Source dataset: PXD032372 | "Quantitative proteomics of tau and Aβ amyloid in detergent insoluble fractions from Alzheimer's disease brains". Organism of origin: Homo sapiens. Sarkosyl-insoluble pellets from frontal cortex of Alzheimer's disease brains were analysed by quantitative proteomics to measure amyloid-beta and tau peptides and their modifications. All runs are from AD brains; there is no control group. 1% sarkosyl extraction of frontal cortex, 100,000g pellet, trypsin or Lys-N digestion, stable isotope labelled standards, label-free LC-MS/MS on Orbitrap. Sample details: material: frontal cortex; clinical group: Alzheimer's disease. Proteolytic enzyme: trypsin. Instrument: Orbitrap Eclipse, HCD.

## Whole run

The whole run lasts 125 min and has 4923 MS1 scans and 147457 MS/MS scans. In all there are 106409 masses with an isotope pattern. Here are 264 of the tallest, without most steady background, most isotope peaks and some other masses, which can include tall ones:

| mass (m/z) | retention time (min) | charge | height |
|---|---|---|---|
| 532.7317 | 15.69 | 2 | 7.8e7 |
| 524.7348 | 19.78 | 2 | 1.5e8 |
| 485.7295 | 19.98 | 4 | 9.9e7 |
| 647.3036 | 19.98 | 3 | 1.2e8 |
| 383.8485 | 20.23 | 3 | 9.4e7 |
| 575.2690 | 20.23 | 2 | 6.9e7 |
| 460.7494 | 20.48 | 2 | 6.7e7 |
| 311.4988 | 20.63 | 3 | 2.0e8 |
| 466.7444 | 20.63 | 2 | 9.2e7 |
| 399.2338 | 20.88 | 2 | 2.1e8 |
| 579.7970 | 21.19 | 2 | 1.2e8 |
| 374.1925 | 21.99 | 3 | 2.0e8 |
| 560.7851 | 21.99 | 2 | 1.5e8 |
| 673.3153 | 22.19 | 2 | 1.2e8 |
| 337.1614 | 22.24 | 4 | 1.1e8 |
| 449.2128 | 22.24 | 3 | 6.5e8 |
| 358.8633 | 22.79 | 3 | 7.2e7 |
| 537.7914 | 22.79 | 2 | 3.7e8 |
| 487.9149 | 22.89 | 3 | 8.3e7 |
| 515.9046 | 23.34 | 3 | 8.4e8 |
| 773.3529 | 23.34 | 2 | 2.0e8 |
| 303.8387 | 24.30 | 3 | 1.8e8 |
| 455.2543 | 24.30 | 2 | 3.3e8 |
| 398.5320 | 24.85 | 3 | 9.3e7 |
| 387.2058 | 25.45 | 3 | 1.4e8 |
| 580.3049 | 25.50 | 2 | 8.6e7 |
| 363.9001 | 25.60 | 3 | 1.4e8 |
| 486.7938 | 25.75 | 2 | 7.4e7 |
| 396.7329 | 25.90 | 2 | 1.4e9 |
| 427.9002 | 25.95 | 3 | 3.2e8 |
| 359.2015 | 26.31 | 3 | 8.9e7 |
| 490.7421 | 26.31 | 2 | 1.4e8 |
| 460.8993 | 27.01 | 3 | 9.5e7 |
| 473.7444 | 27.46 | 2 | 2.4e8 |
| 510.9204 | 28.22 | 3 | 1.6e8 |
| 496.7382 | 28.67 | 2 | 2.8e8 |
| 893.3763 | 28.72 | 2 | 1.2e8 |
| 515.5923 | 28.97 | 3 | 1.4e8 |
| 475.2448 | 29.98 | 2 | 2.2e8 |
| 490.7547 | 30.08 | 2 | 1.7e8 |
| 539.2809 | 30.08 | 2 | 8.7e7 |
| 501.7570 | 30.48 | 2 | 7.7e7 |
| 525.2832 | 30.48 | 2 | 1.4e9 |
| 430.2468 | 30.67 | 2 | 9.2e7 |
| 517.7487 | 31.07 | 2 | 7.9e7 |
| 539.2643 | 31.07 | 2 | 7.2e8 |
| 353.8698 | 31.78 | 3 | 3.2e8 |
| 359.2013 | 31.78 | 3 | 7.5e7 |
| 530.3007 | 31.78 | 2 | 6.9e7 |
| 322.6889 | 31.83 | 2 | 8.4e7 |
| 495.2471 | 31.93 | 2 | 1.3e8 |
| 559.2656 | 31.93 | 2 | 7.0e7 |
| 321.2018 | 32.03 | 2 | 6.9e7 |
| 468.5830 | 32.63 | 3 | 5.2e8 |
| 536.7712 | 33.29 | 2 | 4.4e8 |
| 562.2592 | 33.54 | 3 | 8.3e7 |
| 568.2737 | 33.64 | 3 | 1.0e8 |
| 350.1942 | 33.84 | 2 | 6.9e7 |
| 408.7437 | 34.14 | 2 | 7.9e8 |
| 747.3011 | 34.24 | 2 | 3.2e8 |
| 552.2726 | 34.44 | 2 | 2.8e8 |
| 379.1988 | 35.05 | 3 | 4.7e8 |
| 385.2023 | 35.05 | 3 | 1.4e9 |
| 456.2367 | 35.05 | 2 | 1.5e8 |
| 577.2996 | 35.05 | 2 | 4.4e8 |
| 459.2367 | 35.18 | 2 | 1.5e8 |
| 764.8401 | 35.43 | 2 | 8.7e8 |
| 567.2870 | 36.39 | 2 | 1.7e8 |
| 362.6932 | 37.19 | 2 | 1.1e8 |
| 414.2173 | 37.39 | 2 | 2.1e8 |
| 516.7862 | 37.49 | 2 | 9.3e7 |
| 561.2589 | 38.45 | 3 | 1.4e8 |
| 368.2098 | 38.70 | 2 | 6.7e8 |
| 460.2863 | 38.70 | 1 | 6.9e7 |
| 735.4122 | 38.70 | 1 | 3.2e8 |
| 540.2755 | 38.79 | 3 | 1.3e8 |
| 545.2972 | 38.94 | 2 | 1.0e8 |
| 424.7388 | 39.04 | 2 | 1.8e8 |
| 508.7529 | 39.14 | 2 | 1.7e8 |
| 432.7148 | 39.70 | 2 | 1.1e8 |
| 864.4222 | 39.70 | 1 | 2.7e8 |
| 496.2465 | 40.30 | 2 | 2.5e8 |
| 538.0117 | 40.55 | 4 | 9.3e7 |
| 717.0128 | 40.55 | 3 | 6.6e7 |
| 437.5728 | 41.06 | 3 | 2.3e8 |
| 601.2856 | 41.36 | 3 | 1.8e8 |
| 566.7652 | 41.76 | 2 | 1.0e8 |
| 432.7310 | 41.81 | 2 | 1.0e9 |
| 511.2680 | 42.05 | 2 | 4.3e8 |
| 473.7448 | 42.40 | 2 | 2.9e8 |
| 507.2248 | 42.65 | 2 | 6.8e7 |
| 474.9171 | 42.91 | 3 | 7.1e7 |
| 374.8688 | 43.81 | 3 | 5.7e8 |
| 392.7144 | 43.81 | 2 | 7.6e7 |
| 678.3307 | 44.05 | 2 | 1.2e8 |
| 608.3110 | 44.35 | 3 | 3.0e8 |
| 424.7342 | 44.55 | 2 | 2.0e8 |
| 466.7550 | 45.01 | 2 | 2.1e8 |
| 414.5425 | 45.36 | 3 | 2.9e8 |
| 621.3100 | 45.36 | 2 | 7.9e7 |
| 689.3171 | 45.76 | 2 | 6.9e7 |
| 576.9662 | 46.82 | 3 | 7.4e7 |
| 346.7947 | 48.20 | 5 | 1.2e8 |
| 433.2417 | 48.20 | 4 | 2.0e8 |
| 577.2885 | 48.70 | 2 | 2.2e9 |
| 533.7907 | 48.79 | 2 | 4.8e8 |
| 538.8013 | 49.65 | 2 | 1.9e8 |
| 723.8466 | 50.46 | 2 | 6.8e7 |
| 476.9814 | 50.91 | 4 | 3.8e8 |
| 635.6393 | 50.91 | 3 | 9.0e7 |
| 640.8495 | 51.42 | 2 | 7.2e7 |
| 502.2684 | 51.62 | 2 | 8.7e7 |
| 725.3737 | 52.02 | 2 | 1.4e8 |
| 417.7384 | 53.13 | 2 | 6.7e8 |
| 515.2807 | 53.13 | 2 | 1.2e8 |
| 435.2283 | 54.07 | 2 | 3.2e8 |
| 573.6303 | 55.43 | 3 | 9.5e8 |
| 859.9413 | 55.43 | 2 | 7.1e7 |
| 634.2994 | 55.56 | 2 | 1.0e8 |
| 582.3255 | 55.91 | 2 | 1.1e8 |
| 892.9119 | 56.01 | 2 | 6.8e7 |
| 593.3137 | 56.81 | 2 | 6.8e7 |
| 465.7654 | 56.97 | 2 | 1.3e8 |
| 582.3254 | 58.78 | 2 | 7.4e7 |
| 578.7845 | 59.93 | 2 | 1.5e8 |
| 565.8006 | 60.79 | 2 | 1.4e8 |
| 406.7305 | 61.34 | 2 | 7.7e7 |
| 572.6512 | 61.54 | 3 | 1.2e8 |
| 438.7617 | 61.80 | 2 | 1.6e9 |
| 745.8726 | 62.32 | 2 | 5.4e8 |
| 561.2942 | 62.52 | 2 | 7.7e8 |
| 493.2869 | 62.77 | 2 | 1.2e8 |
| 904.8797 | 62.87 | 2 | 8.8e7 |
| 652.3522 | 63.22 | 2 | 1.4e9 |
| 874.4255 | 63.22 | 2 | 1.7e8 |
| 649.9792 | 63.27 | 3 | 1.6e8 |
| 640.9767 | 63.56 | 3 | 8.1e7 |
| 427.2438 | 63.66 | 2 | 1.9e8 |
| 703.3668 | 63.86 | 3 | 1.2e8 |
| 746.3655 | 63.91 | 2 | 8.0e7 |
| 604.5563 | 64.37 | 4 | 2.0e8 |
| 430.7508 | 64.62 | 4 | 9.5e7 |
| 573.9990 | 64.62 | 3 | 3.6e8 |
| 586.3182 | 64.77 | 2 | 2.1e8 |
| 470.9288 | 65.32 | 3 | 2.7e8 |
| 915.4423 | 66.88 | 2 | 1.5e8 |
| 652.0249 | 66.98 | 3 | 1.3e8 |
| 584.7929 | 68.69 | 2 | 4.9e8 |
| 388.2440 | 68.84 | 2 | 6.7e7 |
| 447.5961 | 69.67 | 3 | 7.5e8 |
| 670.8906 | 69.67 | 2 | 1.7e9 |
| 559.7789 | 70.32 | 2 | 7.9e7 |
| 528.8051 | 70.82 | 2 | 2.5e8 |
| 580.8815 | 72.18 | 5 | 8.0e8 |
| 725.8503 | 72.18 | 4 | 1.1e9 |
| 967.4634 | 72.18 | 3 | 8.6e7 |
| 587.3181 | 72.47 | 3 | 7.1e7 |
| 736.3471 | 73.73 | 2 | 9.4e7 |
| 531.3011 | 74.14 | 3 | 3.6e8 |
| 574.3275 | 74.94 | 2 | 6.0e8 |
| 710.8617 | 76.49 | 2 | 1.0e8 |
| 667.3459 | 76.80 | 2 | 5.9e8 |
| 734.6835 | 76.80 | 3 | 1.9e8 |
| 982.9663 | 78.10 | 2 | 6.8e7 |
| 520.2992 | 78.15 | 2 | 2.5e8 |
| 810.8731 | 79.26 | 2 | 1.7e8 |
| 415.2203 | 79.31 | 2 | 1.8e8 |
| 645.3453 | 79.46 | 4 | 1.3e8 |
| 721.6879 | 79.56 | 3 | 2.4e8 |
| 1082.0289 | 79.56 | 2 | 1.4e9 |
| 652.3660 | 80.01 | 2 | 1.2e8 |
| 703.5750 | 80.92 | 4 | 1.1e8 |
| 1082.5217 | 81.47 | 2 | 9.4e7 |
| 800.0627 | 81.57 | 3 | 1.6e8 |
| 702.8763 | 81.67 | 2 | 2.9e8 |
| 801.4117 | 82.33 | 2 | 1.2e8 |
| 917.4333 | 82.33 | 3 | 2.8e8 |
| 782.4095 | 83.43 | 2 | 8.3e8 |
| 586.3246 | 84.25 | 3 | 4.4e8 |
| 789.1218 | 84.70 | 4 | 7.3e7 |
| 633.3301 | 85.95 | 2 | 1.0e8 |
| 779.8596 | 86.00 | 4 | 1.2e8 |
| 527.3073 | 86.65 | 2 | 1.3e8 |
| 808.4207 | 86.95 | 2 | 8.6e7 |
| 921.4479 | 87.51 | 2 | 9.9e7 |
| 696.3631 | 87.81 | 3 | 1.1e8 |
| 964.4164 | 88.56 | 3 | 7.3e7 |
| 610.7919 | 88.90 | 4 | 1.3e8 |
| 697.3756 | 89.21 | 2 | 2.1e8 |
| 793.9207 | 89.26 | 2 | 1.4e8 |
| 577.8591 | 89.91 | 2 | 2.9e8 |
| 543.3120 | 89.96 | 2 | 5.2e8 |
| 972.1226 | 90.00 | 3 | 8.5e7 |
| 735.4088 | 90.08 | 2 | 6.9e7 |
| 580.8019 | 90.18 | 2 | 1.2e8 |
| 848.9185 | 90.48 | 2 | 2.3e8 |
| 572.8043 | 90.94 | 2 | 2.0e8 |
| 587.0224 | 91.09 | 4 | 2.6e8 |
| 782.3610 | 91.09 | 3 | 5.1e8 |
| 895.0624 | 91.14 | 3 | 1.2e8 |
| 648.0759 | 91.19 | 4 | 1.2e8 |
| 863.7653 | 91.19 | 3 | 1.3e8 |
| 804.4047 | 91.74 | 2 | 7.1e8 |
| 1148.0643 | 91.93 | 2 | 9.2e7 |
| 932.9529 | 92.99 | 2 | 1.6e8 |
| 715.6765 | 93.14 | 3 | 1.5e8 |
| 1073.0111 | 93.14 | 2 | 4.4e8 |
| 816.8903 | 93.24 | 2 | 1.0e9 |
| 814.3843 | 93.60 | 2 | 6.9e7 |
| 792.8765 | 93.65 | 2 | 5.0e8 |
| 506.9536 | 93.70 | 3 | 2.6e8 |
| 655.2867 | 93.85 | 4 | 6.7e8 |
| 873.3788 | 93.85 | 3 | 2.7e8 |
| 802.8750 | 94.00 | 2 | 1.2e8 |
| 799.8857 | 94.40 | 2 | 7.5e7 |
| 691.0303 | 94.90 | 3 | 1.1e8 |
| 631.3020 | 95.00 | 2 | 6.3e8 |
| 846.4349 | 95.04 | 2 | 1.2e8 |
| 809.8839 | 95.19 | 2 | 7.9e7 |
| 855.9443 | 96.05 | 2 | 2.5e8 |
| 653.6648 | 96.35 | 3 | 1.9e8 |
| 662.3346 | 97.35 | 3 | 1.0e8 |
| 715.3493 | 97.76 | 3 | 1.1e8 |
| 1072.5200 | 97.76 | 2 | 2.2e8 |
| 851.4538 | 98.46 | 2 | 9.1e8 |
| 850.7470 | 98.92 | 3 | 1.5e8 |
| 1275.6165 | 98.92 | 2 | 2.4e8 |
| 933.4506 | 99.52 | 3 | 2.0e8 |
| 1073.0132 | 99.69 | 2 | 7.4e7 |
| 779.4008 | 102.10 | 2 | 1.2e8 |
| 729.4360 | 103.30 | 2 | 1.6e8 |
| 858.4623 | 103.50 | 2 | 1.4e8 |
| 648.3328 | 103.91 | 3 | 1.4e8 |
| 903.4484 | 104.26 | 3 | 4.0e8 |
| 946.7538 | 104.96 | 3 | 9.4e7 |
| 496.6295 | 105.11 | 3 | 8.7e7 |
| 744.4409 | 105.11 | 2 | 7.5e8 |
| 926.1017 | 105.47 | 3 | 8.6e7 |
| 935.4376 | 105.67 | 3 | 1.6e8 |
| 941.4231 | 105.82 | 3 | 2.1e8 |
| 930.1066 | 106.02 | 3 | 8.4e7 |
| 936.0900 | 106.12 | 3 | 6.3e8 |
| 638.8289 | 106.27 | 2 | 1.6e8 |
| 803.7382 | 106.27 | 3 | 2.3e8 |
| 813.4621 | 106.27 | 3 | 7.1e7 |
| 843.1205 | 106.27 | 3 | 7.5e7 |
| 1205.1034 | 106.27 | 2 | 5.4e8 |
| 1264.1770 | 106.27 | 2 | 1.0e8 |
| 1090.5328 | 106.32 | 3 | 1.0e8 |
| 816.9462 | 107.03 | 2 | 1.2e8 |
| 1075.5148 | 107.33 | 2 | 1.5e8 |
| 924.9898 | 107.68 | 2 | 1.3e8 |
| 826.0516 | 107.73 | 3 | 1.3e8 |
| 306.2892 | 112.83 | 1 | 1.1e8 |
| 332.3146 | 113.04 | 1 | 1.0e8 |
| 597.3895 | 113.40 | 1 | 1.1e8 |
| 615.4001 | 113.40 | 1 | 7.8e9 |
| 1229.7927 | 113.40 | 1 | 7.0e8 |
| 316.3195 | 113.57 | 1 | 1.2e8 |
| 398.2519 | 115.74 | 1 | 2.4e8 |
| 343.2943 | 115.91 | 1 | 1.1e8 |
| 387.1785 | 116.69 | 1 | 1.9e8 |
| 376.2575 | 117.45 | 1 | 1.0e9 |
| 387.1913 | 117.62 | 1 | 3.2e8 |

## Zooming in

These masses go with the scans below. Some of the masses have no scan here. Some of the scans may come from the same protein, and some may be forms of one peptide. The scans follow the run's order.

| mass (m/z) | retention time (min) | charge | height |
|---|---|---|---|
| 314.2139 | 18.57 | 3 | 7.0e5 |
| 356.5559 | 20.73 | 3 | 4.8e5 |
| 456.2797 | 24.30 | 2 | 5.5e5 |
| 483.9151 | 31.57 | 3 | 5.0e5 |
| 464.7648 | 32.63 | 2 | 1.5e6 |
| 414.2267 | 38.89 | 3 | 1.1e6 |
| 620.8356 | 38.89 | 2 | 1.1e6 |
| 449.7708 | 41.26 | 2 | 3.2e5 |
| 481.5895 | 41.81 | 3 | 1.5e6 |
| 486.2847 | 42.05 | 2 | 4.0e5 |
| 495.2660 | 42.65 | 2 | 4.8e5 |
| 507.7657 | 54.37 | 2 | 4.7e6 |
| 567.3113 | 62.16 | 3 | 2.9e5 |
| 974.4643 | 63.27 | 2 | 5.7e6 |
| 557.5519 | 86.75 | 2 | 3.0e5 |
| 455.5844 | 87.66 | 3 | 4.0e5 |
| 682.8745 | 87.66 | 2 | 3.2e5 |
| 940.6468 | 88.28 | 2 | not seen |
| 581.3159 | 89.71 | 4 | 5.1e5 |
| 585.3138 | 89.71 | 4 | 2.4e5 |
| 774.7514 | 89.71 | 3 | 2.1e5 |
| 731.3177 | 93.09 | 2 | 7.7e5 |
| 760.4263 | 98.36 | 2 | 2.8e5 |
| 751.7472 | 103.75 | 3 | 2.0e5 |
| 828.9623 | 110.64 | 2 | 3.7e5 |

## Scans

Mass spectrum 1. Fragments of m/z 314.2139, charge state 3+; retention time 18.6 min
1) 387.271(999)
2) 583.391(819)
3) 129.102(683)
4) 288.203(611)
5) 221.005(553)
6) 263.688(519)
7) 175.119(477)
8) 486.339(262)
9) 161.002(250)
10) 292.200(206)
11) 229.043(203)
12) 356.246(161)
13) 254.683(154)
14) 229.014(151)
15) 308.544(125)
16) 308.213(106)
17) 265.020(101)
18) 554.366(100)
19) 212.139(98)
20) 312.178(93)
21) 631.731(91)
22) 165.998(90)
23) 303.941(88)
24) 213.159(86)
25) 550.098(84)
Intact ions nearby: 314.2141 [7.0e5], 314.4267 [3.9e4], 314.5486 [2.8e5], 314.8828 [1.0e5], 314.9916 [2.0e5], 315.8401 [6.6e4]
Assigned peaks: y1 +R 175.119, y2 +I 288.203, y3 +V 387.271, y4 +V 486.339, y5 +P 583.391, y5^2 292.200, y6^2 +K 356.246, b5 554.366, b2-H2O 212.139, parent-H2O^3 308.213, internal VI 213.159, parent-H2O^3 13C 308.544
Possible sequences:
* TKKPVVIR | very strong
Source protein: Isoleucine--tRNA ligase, mitochondrial (IARS2, Q9NSE4)

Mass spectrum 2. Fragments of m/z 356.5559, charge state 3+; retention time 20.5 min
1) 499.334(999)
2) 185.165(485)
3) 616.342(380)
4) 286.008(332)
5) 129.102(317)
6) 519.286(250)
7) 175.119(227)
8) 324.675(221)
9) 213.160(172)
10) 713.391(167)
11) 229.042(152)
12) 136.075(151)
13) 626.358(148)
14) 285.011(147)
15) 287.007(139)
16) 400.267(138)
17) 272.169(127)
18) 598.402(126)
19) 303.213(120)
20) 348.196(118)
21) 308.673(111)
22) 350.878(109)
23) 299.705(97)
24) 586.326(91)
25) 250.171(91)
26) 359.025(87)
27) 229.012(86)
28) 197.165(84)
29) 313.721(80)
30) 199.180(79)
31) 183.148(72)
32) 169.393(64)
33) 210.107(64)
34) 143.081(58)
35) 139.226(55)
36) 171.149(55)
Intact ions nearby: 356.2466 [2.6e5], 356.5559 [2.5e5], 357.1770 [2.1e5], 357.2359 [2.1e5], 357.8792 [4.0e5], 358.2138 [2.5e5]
Assigned peaks: y1 +R 175.119, y2 +K 303.213, y4 +SE 519.286, y5 +P 616.342, y5^2 308.673, y6 +P 713.391, y6-H2O^2 348.196, parent-NH3^3 350.878
Possible sequences:
* KLLPPSEKR | very strong
Source protein: Heterogeneous nuclear ribonucleoprotein U-like protein 2 (HNRNPUL2, Q1KMD3)

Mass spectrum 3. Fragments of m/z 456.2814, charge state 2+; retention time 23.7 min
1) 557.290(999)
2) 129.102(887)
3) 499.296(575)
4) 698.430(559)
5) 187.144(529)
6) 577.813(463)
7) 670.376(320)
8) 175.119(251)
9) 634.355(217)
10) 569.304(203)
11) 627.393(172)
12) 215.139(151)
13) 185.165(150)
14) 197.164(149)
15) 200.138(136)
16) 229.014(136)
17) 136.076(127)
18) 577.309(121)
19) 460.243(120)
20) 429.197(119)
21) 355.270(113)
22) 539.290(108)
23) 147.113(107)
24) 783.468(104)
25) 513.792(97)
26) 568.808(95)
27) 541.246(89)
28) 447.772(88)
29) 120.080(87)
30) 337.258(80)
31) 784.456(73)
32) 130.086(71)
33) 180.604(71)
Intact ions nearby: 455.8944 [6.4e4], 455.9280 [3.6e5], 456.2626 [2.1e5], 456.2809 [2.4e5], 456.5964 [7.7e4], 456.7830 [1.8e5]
Compared with scan 2, this peptide measures about 156.10 Da lighter. Moved by the same mass: scan 2's y2 to 147.113 (y1 here), y5 to 460.243 (y4 here), y6 to 557.290 (y5 here).
Assigned peaks: y1 +K 147.113, y4 +PSE 460.243, y5 +P 557.290, y6 +L 670.376, y7 +L 783.468, b3 +KLL 355.270, y1-H2O 129.102, y1-NH3 130.086, y5-H2O 539.290, b3-H2O 337.258, parent-NH3^2 447.772
Possible sequences:
* KLLPPSEK | very strong
Source protein: Heterogeneous nuclear ribonucleoprotein U-like protein 2 (HNRNPUL2, Q1KMD3)

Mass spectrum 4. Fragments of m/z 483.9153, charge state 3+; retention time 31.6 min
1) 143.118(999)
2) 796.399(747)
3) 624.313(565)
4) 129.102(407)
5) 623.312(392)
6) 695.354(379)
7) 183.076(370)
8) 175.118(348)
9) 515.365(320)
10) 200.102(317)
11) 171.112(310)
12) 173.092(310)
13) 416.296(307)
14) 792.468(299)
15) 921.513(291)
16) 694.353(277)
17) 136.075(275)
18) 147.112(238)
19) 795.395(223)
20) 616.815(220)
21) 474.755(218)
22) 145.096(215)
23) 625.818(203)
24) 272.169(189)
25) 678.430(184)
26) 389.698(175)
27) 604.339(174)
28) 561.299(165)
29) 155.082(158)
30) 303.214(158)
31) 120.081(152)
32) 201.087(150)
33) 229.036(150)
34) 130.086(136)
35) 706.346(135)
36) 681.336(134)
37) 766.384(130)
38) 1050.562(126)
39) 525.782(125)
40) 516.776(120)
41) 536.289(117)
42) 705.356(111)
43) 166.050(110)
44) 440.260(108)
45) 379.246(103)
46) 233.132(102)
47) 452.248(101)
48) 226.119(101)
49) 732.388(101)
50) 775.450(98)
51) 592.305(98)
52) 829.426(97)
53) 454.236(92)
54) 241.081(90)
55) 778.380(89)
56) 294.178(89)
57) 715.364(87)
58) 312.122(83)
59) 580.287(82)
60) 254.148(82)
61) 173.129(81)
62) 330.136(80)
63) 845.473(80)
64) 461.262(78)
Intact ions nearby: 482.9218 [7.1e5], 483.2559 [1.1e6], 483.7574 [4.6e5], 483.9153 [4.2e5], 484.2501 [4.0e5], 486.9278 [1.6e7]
Assigned peaks: y1 +R 175.118, y2 +K 303.214, y3 +I 416.296, y4 +V 515.365, y5 +Y 678.430, y6 +N 792.468, y7 +E 921.513, y7^2 461.262, y8 +E 1050.562, y8^2 525.782, y9^2 +A 561.299, y10^2 +E 625.818, b2 +AQ 200.102, y6-NH3 775.450, y7-H2O^2 452.248, y8-H2O^2 516.776, y10-H2O^2 616.815, y11-NH3^2 681.336, b2-NH3 183.076, b3-NH3 312.122, immonium Y 136.075
Possible sequences:
* AQEAEENYVIKR | very strong
Source protein: EVI5-like protein (EVI5L, Q96CN4)

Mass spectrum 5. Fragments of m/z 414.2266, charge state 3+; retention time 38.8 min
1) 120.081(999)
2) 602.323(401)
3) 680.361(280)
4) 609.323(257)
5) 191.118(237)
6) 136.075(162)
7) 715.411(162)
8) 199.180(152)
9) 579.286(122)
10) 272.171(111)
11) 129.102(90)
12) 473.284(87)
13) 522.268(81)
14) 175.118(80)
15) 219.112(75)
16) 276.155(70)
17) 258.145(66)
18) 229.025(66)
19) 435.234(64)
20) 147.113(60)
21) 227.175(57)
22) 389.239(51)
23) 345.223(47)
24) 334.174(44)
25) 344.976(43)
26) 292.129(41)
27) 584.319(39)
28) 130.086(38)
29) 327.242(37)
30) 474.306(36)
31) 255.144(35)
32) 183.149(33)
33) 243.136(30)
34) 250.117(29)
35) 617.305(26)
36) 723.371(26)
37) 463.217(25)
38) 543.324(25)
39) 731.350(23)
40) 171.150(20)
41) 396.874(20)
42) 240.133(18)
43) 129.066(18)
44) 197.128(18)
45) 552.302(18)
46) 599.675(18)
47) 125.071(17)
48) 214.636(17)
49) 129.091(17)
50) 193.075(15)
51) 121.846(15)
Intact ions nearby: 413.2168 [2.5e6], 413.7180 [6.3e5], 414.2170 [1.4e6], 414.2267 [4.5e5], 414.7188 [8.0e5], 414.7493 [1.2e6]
Assigned peaks: y1 +R 175.118, y2 +P 272.171, y3 +Y 435.234, y4 +S 522.268, y5 +G 579.286, b3 +KVV 327.242, b4 +F 474.306, y2-NH3 255.144, b5-H2O 543.324, internal VFS 334.174, immonium F 120.081, immonium Y 136.075
Possible sequences:
* KVVFSTGSYPR | very strong
Source protein: Gamma-aminobutyric acid receptor subunit beta-2 (GABRB2, P47870)
Looks chimeric with: FAGYIEK/2 at m/z 414.22, with y1 147.113, b2 219.112, y2 276.155, y3 389.239, y4 552.302, y5 609.323, y6 680.361

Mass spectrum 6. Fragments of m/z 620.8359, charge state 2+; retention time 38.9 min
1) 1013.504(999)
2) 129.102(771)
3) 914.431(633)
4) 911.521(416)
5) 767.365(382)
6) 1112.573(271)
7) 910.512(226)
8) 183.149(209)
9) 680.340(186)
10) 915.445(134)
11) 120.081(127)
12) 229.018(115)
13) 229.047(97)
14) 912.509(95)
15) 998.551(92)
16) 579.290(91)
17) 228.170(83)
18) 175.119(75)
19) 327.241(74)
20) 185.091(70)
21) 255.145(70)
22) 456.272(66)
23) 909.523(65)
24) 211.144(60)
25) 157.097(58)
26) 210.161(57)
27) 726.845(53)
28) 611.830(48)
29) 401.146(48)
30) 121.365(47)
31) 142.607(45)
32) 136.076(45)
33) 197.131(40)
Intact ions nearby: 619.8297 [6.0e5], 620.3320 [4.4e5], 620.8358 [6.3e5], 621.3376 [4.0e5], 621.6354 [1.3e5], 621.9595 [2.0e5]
Same neutral mass as scan 5, in a different charge state and at about the same time. Recurring here: that scan's b3, y1 and y5.
Assigned peaks: y1 +R 175.119, y5 579.290, y6 +T 680.340, y7 +S 767.365, y8 +F 914.431, y9 +V 1013.504, y10 +V 1112.573, b2 +KV 228.170, b3 +V 327.241, y2-NH3 255.145, b2-H2O 210.161, b2-NH3 211.144, parent-H2O^2 611.830, immonium F 120.081, immonium Y 136.076
Possible sequences:
* KVVFSTGSYPR | very strong
Source protein: Gamma-aminobutyric acid receptor subunit beta-2 (GABRB2, P47870)

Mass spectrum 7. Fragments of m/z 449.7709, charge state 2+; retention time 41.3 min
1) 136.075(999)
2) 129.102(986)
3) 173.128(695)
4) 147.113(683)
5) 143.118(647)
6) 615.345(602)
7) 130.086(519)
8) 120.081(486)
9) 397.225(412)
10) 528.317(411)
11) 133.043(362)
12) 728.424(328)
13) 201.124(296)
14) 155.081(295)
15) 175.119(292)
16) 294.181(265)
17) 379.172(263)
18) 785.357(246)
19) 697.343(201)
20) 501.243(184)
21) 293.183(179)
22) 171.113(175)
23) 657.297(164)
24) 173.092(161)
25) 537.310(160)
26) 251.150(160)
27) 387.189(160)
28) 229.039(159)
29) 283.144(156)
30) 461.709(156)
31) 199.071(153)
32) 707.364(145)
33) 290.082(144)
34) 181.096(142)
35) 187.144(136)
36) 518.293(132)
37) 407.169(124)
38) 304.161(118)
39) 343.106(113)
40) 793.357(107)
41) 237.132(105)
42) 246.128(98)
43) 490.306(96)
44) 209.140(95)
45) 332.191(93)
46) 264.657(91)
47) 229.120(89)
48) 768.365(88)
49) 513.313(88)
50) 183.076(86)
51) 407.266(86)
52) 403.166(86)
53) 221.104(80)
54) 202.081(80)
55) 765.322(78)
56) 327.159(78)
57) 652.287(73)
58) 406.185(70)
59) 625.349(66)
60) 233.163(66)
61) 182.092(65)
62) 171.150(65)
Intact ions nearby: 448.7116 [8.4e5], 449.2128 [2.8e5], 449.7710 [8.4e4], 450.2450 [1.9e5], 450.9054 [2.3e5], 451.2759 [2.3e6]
Assigned peaks: y1 +K 147.113, y4 +GGA 332.191, y6 +PV 528.317, y6^2 264.657, y7 +S 615.345, y8 +I 728.424, b2 +GI 171.113, y1-H2O 129.102, y1-NH3 130.086, y2-NH3 201.124, a2 143.118
Possible sequences:
* GIISPVGGAK | very strong
Source protein: Kinesin-like protein KIF21B (KIF21B, O75037)

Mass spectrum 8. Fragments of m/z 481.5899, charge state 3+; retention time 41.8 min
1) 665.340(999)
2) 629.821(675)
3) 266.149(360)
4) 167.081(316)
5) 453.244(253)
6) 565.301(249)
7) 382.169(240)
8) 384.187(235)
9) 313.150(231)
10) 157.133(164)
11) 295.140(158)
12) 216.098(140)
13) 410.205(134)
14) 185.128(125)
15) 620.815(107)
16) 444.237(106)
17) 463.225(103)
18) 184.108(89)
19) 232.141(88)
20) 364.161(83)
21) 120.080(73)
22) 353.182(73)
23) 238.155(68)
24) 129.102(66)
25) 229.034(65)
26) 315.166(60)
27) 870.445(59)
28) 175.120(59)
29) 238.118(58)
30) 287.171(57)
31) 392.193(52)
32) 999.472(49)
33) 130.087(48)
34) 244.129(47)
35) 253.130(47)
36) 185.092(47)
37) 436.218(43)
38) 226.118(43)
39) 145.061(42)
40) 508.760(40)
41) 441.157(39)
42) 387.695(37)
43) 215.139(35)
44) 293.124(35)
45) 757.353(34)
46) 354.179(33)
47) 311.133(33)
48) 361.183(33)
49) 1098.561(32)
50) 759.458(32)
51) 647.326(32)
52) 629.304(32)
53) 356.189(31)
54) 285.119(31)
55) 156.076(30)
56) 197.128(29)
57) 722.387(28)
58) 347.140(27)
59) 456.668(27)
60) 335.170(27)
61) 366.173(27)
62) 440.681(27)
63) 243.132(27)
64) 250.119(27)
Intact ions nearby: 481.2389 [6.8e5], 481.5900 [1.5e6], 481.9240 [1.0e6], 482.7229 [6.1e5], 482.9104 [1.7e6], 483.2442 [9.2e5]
Assigned peaks: y1 +R 175.120, y2 +G 232.141, y3 +E 361.183, y6^2 +QRE 387.695, y7^2 +I 444.237, y8^2 +E 508.760, y9^2 +L 565.301, y10^2 +E 629.821, y11^2 +A 665.340, b2 +IA 185.128, y5-NH3 629.304, y6-NH3 757.353, y7-NH3 870.445, y10-H2O^2 620.815, a2 157.133, internal EL-CO 215.139, internal EL 243.132
Possible sequences:
* IAELEIQREEGR | very strong
Source protein: EVI5-like protein (EVI5L, Q96CN4)

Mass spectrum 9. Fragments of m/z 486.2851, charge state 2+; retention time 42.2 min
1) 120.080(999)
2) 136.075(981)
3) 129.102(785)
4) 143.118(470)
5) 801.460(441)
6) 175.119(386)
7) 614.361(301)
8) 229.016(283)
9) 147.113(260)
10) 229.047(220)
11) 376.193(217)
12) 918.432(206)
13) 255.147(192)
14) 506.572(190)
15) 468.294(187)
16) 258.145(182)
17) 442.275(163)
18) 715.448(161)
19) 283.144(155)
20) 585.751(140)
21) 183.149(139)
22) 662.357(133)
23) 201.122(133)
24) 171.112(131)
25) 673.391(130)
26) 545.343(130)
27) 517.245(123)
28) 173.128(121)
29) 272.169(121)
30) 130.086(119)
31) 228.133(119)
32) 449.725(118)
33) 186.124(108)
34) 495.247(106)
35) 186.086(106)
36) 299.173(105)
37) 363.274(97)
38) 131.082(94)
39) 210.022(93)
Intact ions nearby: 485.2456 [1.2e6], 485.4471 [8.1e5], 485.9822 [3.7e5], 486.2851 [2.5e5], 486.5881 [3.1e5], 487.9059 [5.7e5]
Assigned peaks: y1 +R 175.119, y5 545.343, y6 +Q 673.391, y8 +GA 801.460, b2 +GL 171.112, b3 +G 228.133, b4 +A 299.173, a2 143.118, internal TGV 258.145
Possible sequences:
* GLGAQTGVLR | very strong
Source protein: Disco-interacting protein 2 homolog A (DIP2A, Q14689)

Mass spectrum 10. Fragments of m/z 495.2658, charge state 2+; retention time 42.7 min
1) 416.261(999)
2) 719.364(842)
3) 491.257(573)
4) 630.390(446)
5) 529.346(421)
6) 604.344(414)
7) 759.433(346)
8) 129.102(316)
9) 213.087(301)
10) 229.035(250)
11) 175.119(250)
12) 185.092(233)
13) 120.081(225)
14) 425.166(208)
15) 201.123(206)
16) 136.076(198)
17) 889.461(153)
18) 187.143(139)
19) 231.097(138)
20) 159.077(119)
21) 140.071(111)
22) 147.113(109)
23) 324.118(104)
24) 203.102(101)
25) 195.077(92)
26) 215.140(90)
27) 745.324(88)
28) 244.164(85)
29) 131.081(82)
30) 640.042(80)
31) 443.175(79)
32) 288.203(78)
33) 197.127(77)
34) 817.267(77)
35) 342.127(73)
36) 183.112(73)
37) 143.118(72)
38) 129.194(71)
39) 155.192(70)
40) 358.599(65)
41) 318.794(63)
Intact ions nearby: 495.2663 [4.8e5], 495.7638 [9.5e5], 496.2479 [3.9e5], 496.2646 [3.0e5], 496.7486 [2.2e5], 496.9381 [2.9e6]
Assigned peaks: y1 +R 175.119, y2 +L 288.203, y4 +GA 416.261, y5 +L 529.346, y6 +T 630.390, y7 +E 759.433, b2 +ET 231.097, b2-H2O 213.087, b3-H2O 342.127, b4-H2O 443.175, a2 203.102
Possible sequences:
* ETETLGALR | very strong
Source protein: EVI5-like protein (EVI5L, Q96CN4)

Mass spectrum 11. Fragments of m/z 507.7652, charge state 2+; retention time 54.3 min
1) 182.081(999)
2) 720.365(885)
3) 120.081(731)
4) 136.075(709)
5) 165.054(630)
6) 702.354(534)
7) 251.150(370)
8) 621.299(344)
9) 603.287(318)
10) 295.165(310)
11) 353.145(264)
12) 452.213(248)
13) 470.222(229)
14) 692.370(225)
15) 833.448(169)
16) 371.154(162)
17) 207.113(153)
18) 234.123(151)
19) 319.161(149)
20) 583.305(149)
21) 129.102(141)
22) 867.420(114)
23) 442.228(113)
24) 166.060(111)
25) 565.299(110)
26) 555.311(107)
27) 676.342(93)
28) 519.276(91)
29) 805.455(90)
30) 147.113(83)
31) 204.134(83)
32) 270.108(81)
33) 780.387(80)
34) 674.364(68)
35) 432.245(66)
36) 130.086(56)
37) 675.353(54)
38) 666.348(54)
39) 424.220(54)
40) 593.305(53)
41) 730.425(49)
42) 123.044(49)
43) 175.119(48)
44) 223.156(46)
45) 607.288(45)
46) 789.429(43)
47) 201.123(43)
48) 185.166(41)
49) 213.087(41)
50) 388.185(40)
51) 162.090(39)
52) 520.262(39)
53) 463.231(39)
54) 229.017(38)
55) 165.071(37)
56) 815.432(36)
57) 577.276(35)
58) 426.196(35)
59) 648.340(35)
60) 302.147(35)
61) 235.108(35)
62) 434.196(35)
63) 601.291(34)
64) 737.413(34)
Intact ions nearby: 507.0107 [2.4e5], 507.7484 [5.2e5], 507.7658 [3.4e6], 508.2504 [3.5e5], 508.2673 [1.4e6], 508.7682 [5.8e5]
Assigned peaks: y1 +Y 182.081, y2 +L 295.165, b2 +LH 251.150, b4 +PD 463.231, b6 +GT 621.299, b7 +V 720.365, b8 +L 833.448, b6-H2O 603.287, b6-H2O^2 302.147, b7-H2O 702.354, b8-H2O 815.432, a2 223.156, a6 593.305, a7 692.370, a8 805.455, internal TV 201.123, internal PD 213.087, internal PDG 270.108, internal PDGT 371.154, internal PDGTV 470.222, internal PDGTVL 583.305, immonium Y 136.075
Possible sequences:
* LHPDGTVLY | very strong
Source protein: Gamma-aminobutyric acid receptor subunit beta-2 (GABRB2, P47870) (or a close relative)

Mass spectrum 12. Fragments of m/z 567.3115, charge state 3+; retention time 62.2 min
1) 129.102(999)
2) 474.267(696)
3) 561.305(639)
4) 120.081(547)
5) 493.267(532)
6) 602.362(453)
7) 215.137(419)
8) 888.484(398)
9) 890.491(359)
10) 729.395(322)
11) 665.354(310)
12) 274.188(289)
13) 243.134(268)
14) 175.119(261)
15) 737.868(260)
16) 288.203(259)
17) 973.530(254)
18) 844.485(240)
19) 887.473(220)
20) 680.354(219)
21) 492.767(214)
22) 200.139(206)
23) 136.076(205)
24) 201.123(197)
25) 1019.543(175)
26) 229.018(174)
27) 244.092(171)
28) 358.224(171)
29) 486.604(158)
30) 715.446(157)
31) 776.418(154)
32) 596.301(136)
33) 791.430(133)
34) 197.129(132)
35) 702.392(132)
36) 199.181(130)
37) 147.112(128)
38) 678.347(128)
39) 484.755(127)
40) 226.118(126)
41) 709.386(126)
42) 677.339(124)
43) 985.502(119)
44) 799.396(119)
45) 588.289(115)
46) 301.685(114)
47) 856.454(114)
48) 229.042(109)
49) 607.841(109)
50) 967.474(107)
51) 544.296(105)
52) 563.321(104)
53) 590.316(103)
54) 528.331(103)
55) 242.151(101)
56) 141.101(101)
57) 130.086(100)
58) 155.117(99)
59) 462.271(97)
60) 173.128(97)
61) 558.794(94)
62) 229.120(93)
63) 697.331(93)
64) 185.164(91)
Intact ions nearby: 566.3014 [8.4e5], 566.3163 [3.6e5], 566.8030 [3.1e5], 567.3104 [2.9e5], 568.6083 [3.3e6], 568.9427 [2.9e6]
Assigned peaks: y1 +R 175.119, y2 +V 274.188, y4 +AE 474.267, y5 +K 602.362, y5^2 301.685, y6 +L 715.446, y6^2 358.224, y7 +E 844.485, y8 +E 973.530, y10^2 +QI 607.841, y11^2 +D 665.354, y12^2 +K 729.395, y12^3 486.604, b2 +EL 243.134, b5-H2O 596.301, b6-H2O 709.386, b8-H2O 967.474, a2 215.137, parent-H2O^3 561.305
Possible sequences:
* ELKDQIEELKAEVR | very strong
Source protein: EVI5-like protein (EVI5L, Q96CN4)

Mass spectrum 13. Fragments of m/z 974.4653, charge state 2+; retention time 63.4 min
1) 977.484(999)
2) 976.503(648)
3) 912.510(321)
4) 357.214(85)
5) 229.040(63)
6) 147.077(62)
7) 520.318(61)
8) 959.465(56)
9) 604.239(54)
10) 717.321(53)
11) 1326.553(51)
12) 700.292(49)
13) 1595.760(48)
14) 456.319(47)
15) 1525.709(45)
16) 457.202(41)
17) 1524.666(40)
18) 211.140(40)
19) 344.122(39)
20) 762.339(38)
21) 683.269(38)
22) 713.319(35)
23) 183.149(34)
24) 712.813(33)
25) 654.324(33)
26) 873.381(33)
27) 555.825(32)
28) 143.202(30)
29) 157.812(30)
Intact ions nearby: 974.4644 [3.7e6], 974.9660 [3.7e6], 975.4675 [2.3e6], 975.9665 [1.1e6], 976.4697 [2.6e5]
Assigned peaks: no ion series assigned
Possible sequences: no reliable match

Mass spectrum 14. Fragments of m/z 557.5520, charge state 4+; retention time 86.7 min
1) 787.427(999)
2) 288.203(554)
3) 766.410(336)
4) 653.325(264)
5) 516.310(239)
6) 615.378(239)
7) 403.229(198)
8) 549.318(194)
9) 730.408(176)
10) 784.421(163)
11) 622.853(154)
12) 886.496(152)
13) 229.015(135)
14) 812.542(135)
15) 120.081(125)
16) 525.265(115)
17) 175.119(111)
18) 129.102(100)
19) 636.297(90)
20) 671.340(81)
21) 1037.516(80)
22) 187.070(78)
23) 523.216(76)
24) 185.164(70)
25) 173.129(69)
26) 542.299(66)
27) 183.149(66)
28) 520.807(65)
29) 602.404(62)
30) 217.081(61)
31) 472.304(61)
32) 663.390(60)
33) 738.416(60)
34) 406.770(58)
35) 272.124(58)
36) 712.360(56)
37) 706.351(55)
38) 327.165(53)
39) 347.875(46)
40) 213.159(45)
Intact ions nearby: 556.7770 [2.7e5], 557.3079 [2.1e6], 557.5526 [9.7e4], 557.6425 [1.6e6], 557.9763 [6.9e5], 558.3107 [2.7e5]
Assigned peaks: no ion series assigned
Possible sequences: no reliable match
Seems to contain ions of: EDGKLQLVGDVIDLR/3 at m/z 557.31, with y1 175.119, y2 288.203, y3 403.229, y5 615.378, b6 671.340, y6 730.408, b7 784.421, y7 787.427, y8 886.496

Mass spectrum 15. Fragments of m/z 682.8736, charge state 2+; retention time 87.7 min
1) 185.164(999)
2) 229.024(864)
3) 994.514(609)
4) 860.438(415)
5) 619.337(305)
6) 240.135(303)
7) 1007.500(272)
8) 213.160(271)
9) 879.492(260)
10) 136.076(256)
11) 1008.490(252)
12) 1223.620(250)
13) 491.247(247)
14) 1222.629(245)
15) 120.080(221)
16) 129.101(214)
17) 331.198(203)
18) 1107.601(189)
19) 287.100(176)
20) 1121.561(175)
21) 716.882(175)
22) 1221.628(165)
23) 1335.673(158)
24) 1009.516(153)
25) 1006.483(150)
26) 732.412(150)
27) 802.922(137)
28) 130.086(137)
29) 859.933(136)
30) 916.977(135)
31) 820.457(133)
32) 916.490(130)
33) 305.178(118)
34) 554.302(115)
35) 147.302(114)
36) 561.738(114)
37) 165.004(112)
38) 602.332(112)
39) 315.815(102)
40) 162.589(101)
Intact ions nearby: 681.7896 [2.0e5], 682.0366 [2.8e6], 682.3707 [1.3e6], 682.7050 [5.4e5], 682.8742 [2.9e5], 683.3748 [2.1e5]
Assigned peaks: y3 +TGK 305.178, y5 +GE 491.247, y6 +K 619.337, y7 +L 732.412, y8 +F 879.492, y9 +D 994.514, y10 +L 1107.601, y10^2 554.302, y1-H2O 129.101, y1-NH3 130.086, y11-NH3^2 602.332, b3-H2O 240.135, immonium F 120.080
Possible sequences:
* GSLLDFLKGETGK | very strong
Source protein: Proto-oncogene tyrosine-protein kinase Src (SRC, P12931)

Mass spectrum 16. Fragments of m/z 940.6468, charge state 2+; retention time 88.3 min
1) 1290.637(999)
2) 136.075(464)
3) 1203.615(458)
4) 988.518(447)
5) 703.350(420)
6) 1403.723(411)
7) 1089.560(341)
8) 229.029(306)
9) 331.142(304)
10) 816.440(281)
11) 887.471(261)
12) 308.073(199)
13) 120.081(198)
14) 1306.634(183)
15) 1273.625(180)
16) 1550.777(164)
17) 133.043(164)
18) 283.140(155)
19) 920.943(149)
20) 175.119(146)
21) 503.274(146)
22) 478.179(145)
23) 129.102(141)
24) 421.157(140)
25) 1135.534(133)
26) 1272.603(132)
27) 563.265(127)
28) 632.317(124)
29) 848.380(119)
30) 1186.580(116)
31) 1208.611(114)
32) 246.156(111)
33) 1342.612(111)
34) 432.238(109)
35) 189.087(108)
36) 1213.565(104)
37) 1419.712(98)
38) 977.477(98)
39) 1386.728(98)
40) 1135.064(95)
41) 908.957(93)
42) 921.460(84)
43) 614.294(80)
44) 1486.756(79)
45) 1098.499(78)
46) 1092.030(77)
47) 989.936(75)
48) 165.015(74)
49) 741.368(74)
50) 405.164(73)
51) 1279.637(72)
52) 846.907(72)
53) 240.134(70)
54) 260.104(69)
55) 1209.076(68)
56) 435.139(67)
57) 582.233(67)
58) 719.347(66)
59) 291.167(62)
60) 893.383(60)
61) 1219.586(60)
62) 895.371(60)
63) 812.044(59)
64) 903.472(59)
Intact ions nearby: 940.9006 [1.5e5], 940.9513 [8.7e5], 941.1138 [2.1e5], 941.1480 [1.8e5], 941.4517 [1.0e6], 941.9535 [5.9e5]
Assigned peaks: no ion series assigned
Possible sequences: unidentified
Seems to contain ions of: AVC[Carbamidomethyl]M[Oxidation]LSNTTAIAEAWAR/2 at m/z 940.95, with y1 175.119, y2 246.156, b3 331.142, y3 432.238, b4 478.179, y4 503.274, y5 632.317, y6 703.350, y7 816.440, y8 887.471, b8 893.383, y9 988.518, y11 1203.615, y12 1290.637, y13 1403.723

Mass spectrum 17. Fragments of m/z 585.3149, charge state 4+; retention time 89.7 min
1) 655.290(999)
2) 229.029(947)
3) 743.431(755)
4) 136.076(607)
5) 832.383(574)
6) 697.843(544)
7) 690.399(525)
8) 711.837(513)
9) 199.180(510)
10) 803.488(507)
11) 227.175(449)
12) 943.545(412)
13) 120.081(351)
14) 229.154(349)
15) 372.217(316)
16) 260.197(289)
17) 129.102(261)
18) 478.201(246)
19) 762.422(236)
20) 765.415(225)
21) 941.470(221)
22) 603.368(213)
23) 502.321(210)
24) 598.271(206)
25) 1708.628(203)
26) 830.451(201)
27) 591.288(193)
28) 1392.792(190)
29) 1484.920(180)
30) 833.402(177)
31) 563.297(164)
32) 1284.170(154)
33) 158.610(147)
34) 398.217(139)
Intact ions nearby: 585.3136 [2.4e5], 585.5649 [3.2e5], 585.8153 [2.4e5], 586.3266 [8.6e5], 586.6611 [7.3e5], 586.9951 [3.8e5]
Assigned peaks: y2 +IK 260.197, y4 +LE 502.321, y5 +T 603.368, y6 +S 690.399, y7 +L 803.488, b7 832.383, b10^2 +PHE 598.271, b11^2 +N 655.290, b12^2 +I 711.837, y1-H2O 129.102, y3-NH3 372.217, internal PHEN 478.201, internal PHENI 591.288
Possible sequences:
* LDVNKM[Oxidation]DPHENILLSTLEIK | strong
Source protein: a variant or close relative of Gamma-aminobutyric acid receptor subunit beta-2 (GABRB2, P47870)

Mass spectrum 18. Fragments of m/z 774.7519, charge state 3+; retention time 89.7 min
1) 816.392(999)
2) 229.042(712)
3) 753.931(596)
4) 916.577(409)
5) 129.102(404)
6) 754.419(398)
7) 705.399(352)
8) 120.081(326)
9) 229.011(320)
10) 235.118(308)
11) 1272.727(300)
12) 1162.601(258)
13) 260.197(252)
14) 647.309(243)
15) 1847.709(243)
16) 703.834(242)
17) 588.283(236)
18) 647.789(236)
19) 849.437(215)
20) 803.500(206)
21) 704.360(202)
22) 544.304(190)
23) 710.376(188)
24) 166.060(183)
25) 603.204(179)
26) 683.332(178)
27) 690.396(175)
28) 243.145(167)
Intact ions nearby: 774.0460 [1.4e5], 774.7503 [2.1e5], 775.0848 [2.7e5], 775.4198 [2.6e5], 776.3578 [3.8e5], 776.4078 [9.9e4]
Relative to scan 17, this peptide measures about 16.00 Da lighter. The peaks in common include that scan's y2, y6 and y7. Shifted by that mass, divided by the ion's charge: scan 17's b7 to 816.392, b12^2 to 703.834.
Assigned peaks: y2 +IK 260.197, y6 690.396, y7 +L 803.500, y8 +L 916.577, y11 +ENI 1272.727, y12^2 +H 705.399, y13^2 +P 753.931, b7 816.392, b11^2 647.309, b12^2 +I 703.834, y1-H2O 129.102, internal PH 235.118, internal NK 243.145
Possible sequences:
* LDVNKMDPHENILLSTLEIK | strong
Source protein: a variant or close relative of Gamma-aminobutyric acid receptor subunit beta-2 (GABRB2, P47870)

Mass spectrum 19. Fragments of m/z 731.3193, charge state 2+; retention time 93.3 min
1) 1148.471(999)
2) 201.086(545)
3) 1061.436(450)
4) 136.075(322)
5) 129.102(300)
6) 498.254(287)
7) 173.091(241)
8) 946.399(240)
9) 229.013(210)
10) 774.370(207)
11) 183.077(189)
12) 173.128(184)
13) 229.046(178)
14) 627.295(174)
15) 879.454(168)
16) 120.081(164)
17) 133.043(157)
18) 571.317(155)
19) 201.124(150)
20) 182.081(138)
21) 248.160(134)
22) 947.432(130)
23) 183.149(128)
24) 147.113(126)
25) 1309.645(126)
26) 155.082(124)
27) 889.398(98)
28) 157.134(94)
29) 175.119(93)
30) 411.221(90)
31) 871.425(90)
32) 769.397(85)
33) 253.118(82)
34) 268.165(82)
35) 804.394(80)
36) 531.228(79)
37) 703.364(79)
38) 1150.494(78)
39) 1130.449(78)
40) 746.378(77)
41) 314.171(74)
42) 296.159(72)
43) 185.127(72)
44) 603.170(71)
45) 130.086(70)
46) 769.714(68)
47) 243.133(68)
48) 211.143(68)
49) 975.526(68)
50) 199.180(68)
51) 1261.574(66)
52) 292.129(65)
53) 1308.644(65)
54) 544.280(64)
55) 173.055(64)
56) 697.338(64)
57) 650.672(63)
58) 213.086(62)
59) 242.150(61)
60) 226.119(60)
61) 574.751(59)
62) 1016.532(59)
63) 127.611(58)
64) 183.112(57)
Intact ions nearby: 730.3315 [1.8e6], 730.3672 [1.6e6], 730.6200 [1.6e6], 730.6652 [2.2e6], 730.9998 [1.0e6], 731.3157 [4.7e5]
Assigned peaks: y1 +K 147.113, y2 +T 248.160, y3 +Y 411.221, y4 +S 498.254, y9 1148.471, b2 +AE 201.086, b3 +I 314.171, y1-H2O 129.102, y1-NH3 130.086, b2-H2O 183.077, b3-H2O 296.159, a2 173.091, immonium Y 136.075
Possible sequences:
* AEIENEDYSYTK | very strong
Source protein: Ribonuclease SLFN12 (SLFN12, Q8IYM2)

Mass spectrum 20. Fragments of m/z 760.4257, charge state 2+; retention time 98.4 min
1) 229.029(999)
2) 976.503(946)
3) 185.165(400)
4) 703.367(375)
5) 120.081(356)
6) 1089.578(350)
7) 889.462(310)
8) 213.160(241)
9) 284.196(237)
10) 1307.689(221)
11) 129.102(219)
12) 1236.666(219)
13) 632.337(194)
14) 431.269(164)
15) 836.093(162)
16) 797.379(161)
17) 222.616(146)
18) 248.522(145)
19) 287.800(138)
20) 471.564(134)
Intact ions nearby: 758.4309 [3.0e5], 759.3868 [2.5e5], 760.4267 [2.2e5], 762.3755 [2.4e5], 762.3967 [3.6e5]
Assigned peaks: y6 632.337, y7 +A 703.367, y9 +SV 889.462, y10 +S 976.503, y11 +L 1089.578, y12 +F 1236.666, y13 +A 1307.689, b2 +VL 213.160, b3 +A 284.196, b4 +F 431.269, a2 185.165, immonium F 120.081
Possible sequences:
* VLAFLSSVAGDALTR | very strong
Source protein: Stalled ribosome sensor GCN1 (GCN1, Q92616)

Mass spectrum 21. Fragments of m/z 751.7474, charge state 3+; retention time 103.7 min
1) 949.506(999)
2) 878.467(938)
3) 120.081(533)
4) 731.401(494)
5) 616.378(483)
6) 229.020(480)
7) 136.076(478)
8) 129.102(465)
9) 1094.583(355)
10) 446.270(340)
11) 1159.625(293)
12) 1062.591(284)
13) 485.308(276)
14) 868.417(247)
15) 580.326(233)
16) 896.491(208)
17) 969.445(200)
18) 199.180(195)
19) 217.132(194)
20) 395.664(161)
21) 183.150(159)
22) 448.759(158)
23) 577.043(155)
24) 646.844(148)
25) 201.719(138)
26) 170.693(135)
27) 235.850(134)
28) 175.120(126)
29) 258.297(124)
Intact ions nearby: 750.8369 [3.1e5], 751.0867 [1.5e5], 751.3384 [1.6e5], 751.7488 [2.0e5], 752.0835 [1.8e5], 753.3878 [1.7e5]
Assigned peaks: y1 +R 175.120, y4 +SLA 446.270, y6 +GL 616.378, y7 +D 731.401, y8 +F 878.467, y9 +A 949.506, y10 +L 1062.591, y11^2 +P 580.326, b10 1094.583, a2 199.180, immonium F 120.081
Possible sequences:
* LLKGPPPFEDPLAFDGLSLAR | strong
Source protein: EVI5-like protein (EVI5L, Q96CN4)

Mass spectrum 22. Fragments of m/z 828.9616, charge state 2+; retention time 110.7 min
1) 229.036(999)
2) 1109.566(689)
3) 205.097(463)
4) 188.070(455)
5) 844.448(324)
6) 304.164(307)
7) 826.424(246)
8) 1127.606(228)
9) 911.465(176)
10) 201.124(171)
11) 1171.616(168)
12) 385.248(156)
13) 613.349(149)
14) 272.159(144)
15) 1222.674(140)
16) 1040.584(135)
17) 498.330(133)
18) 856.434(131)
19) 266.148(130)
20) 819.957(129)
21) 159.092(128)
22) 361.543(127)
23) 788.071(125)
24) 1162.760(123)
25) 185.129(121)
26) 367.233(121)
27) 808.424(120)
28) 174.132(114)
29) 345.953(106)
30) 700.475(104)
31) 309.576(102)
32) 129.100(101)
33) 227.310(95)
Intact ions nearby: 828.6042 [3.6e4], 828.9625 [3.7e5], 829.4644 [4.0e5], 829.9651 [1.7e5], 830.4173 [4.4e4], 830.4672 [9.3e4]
Assigned peaks: y1 +W 205.097, y2 +V 304.164, b2 +LA 185.129, b3 +S 272.159, b4 +L 385.248, b5 +I 498.330, b6 +D 613.349, b9 +GSS 844.448, b12 +PVS 1127.606, b4-H2O 367.233, b9-H2O 826.424, b12-H2O 1109.566, b13-H2O 1222.674, parent-H2O^2 819.957, internal SL 201.124, immonium W 159.092
Possible sequences:
* LASLIDGSSPVSILVW | very strong
Source protein: Isoleucine--tRNA ligase, mitochondrial (IARS2, Q9NSE4)

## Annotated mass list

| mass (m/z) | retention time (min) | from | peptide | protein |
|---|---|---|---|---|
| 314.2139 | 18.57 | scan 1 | TKKPVVIR | IARS2 |
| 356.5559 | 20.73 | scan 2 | KLLPPSEKR | HNRNPUL2 |
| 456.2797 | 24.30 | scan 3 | KLLPPSEK | HNRNPUL2 |
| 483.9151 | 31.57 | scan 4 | AQEAEENYVIKR | EVI5L |
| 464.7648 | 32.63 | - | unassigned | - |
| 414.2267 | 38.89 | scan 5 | KVVFSTGSYPR | GABRB2 |
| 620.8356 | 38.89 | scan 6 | KVVFSTGSYPR | GABRB2 |
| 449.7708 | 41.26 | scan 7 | GIISPVGGAK | KIF21B |
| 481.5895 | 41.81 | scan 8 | IAELEIQREEGR | EVI5L |
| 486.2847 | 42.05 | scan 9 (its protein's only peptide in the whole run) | GLGAQTGVLR | DIP2A (rests on one peptide) |
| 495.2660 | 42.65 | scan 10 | ETETLGALR | EVI5L |
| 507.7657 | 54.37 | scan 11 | LHPDGTVLY | GABRB2 (or a close relative) |
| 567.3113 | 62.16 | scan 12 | ELKDQIEELKAEVR | EVI5L |
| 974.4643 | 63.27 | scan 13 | unassigned | - |
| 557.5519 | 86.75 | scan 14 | unassigned | - |
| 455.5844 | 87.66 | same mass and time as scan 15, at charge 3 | GSLLDFLKGETGK | SRC |
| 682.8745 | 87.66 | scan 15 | GSLLDFLKGETGK | SRC |
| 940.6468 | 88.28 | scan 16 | unassigned | - |
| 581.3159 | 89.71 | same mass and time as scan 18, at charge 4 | LDVNKMDPHENILLSTLEIK | a variant or close relative of GABRB2 |
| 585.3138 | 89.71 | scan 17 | LDVNKM[Oxidation]DPHENILLSTLEIK | a variant or close relative of GABRB2 |
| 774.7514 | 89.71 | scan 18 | LDVNKMDPHENILLSTLEIK | a variant or close relative of GABRB2 |
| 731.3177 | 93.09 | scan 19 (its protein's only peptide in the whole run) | AEIENEDYSYTK | SLFN12 (rests on one peptide) |
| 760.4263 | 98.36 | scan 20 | VLAFLSSVAGDALTR | GCN1 |
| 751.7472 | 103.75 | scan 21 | LLKGPPPFEDPLAFDGLSLAR | EVI5L |
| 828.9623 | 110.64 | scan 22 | LASLIDGSSPVSILVW | IARS2 |

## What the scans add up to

- Scans 1 and 22: 2 peptides of Isoleucine--tRNA ligase, mitochondrial (IARS2, Q9NSE4). These scans cover residues 282-297 and 469-476 of its 1012 residues.
- Scans 2 and 3: 2 peptides of Heterogeneous nuclear ribonucleoprotein U-like protein 2 (HNRNPUL2, Q1KMD3). These scans cover residues 631-639 of its 747 residues.
- Scans 4, 8, 10, 12 and 21: 5 peptides of EVI5-like protein (EVI5L, Q96CN4). These scans cover residues 406-417, 471-479, 664-675 and 691-725 of its 794 residues.
- Scans 5, 6, 11, 17 and 18: 3 peptides of Gamma-aminobutyric acid receptor subunit beta-2 (GABRB2, P47870) or of its close relatives.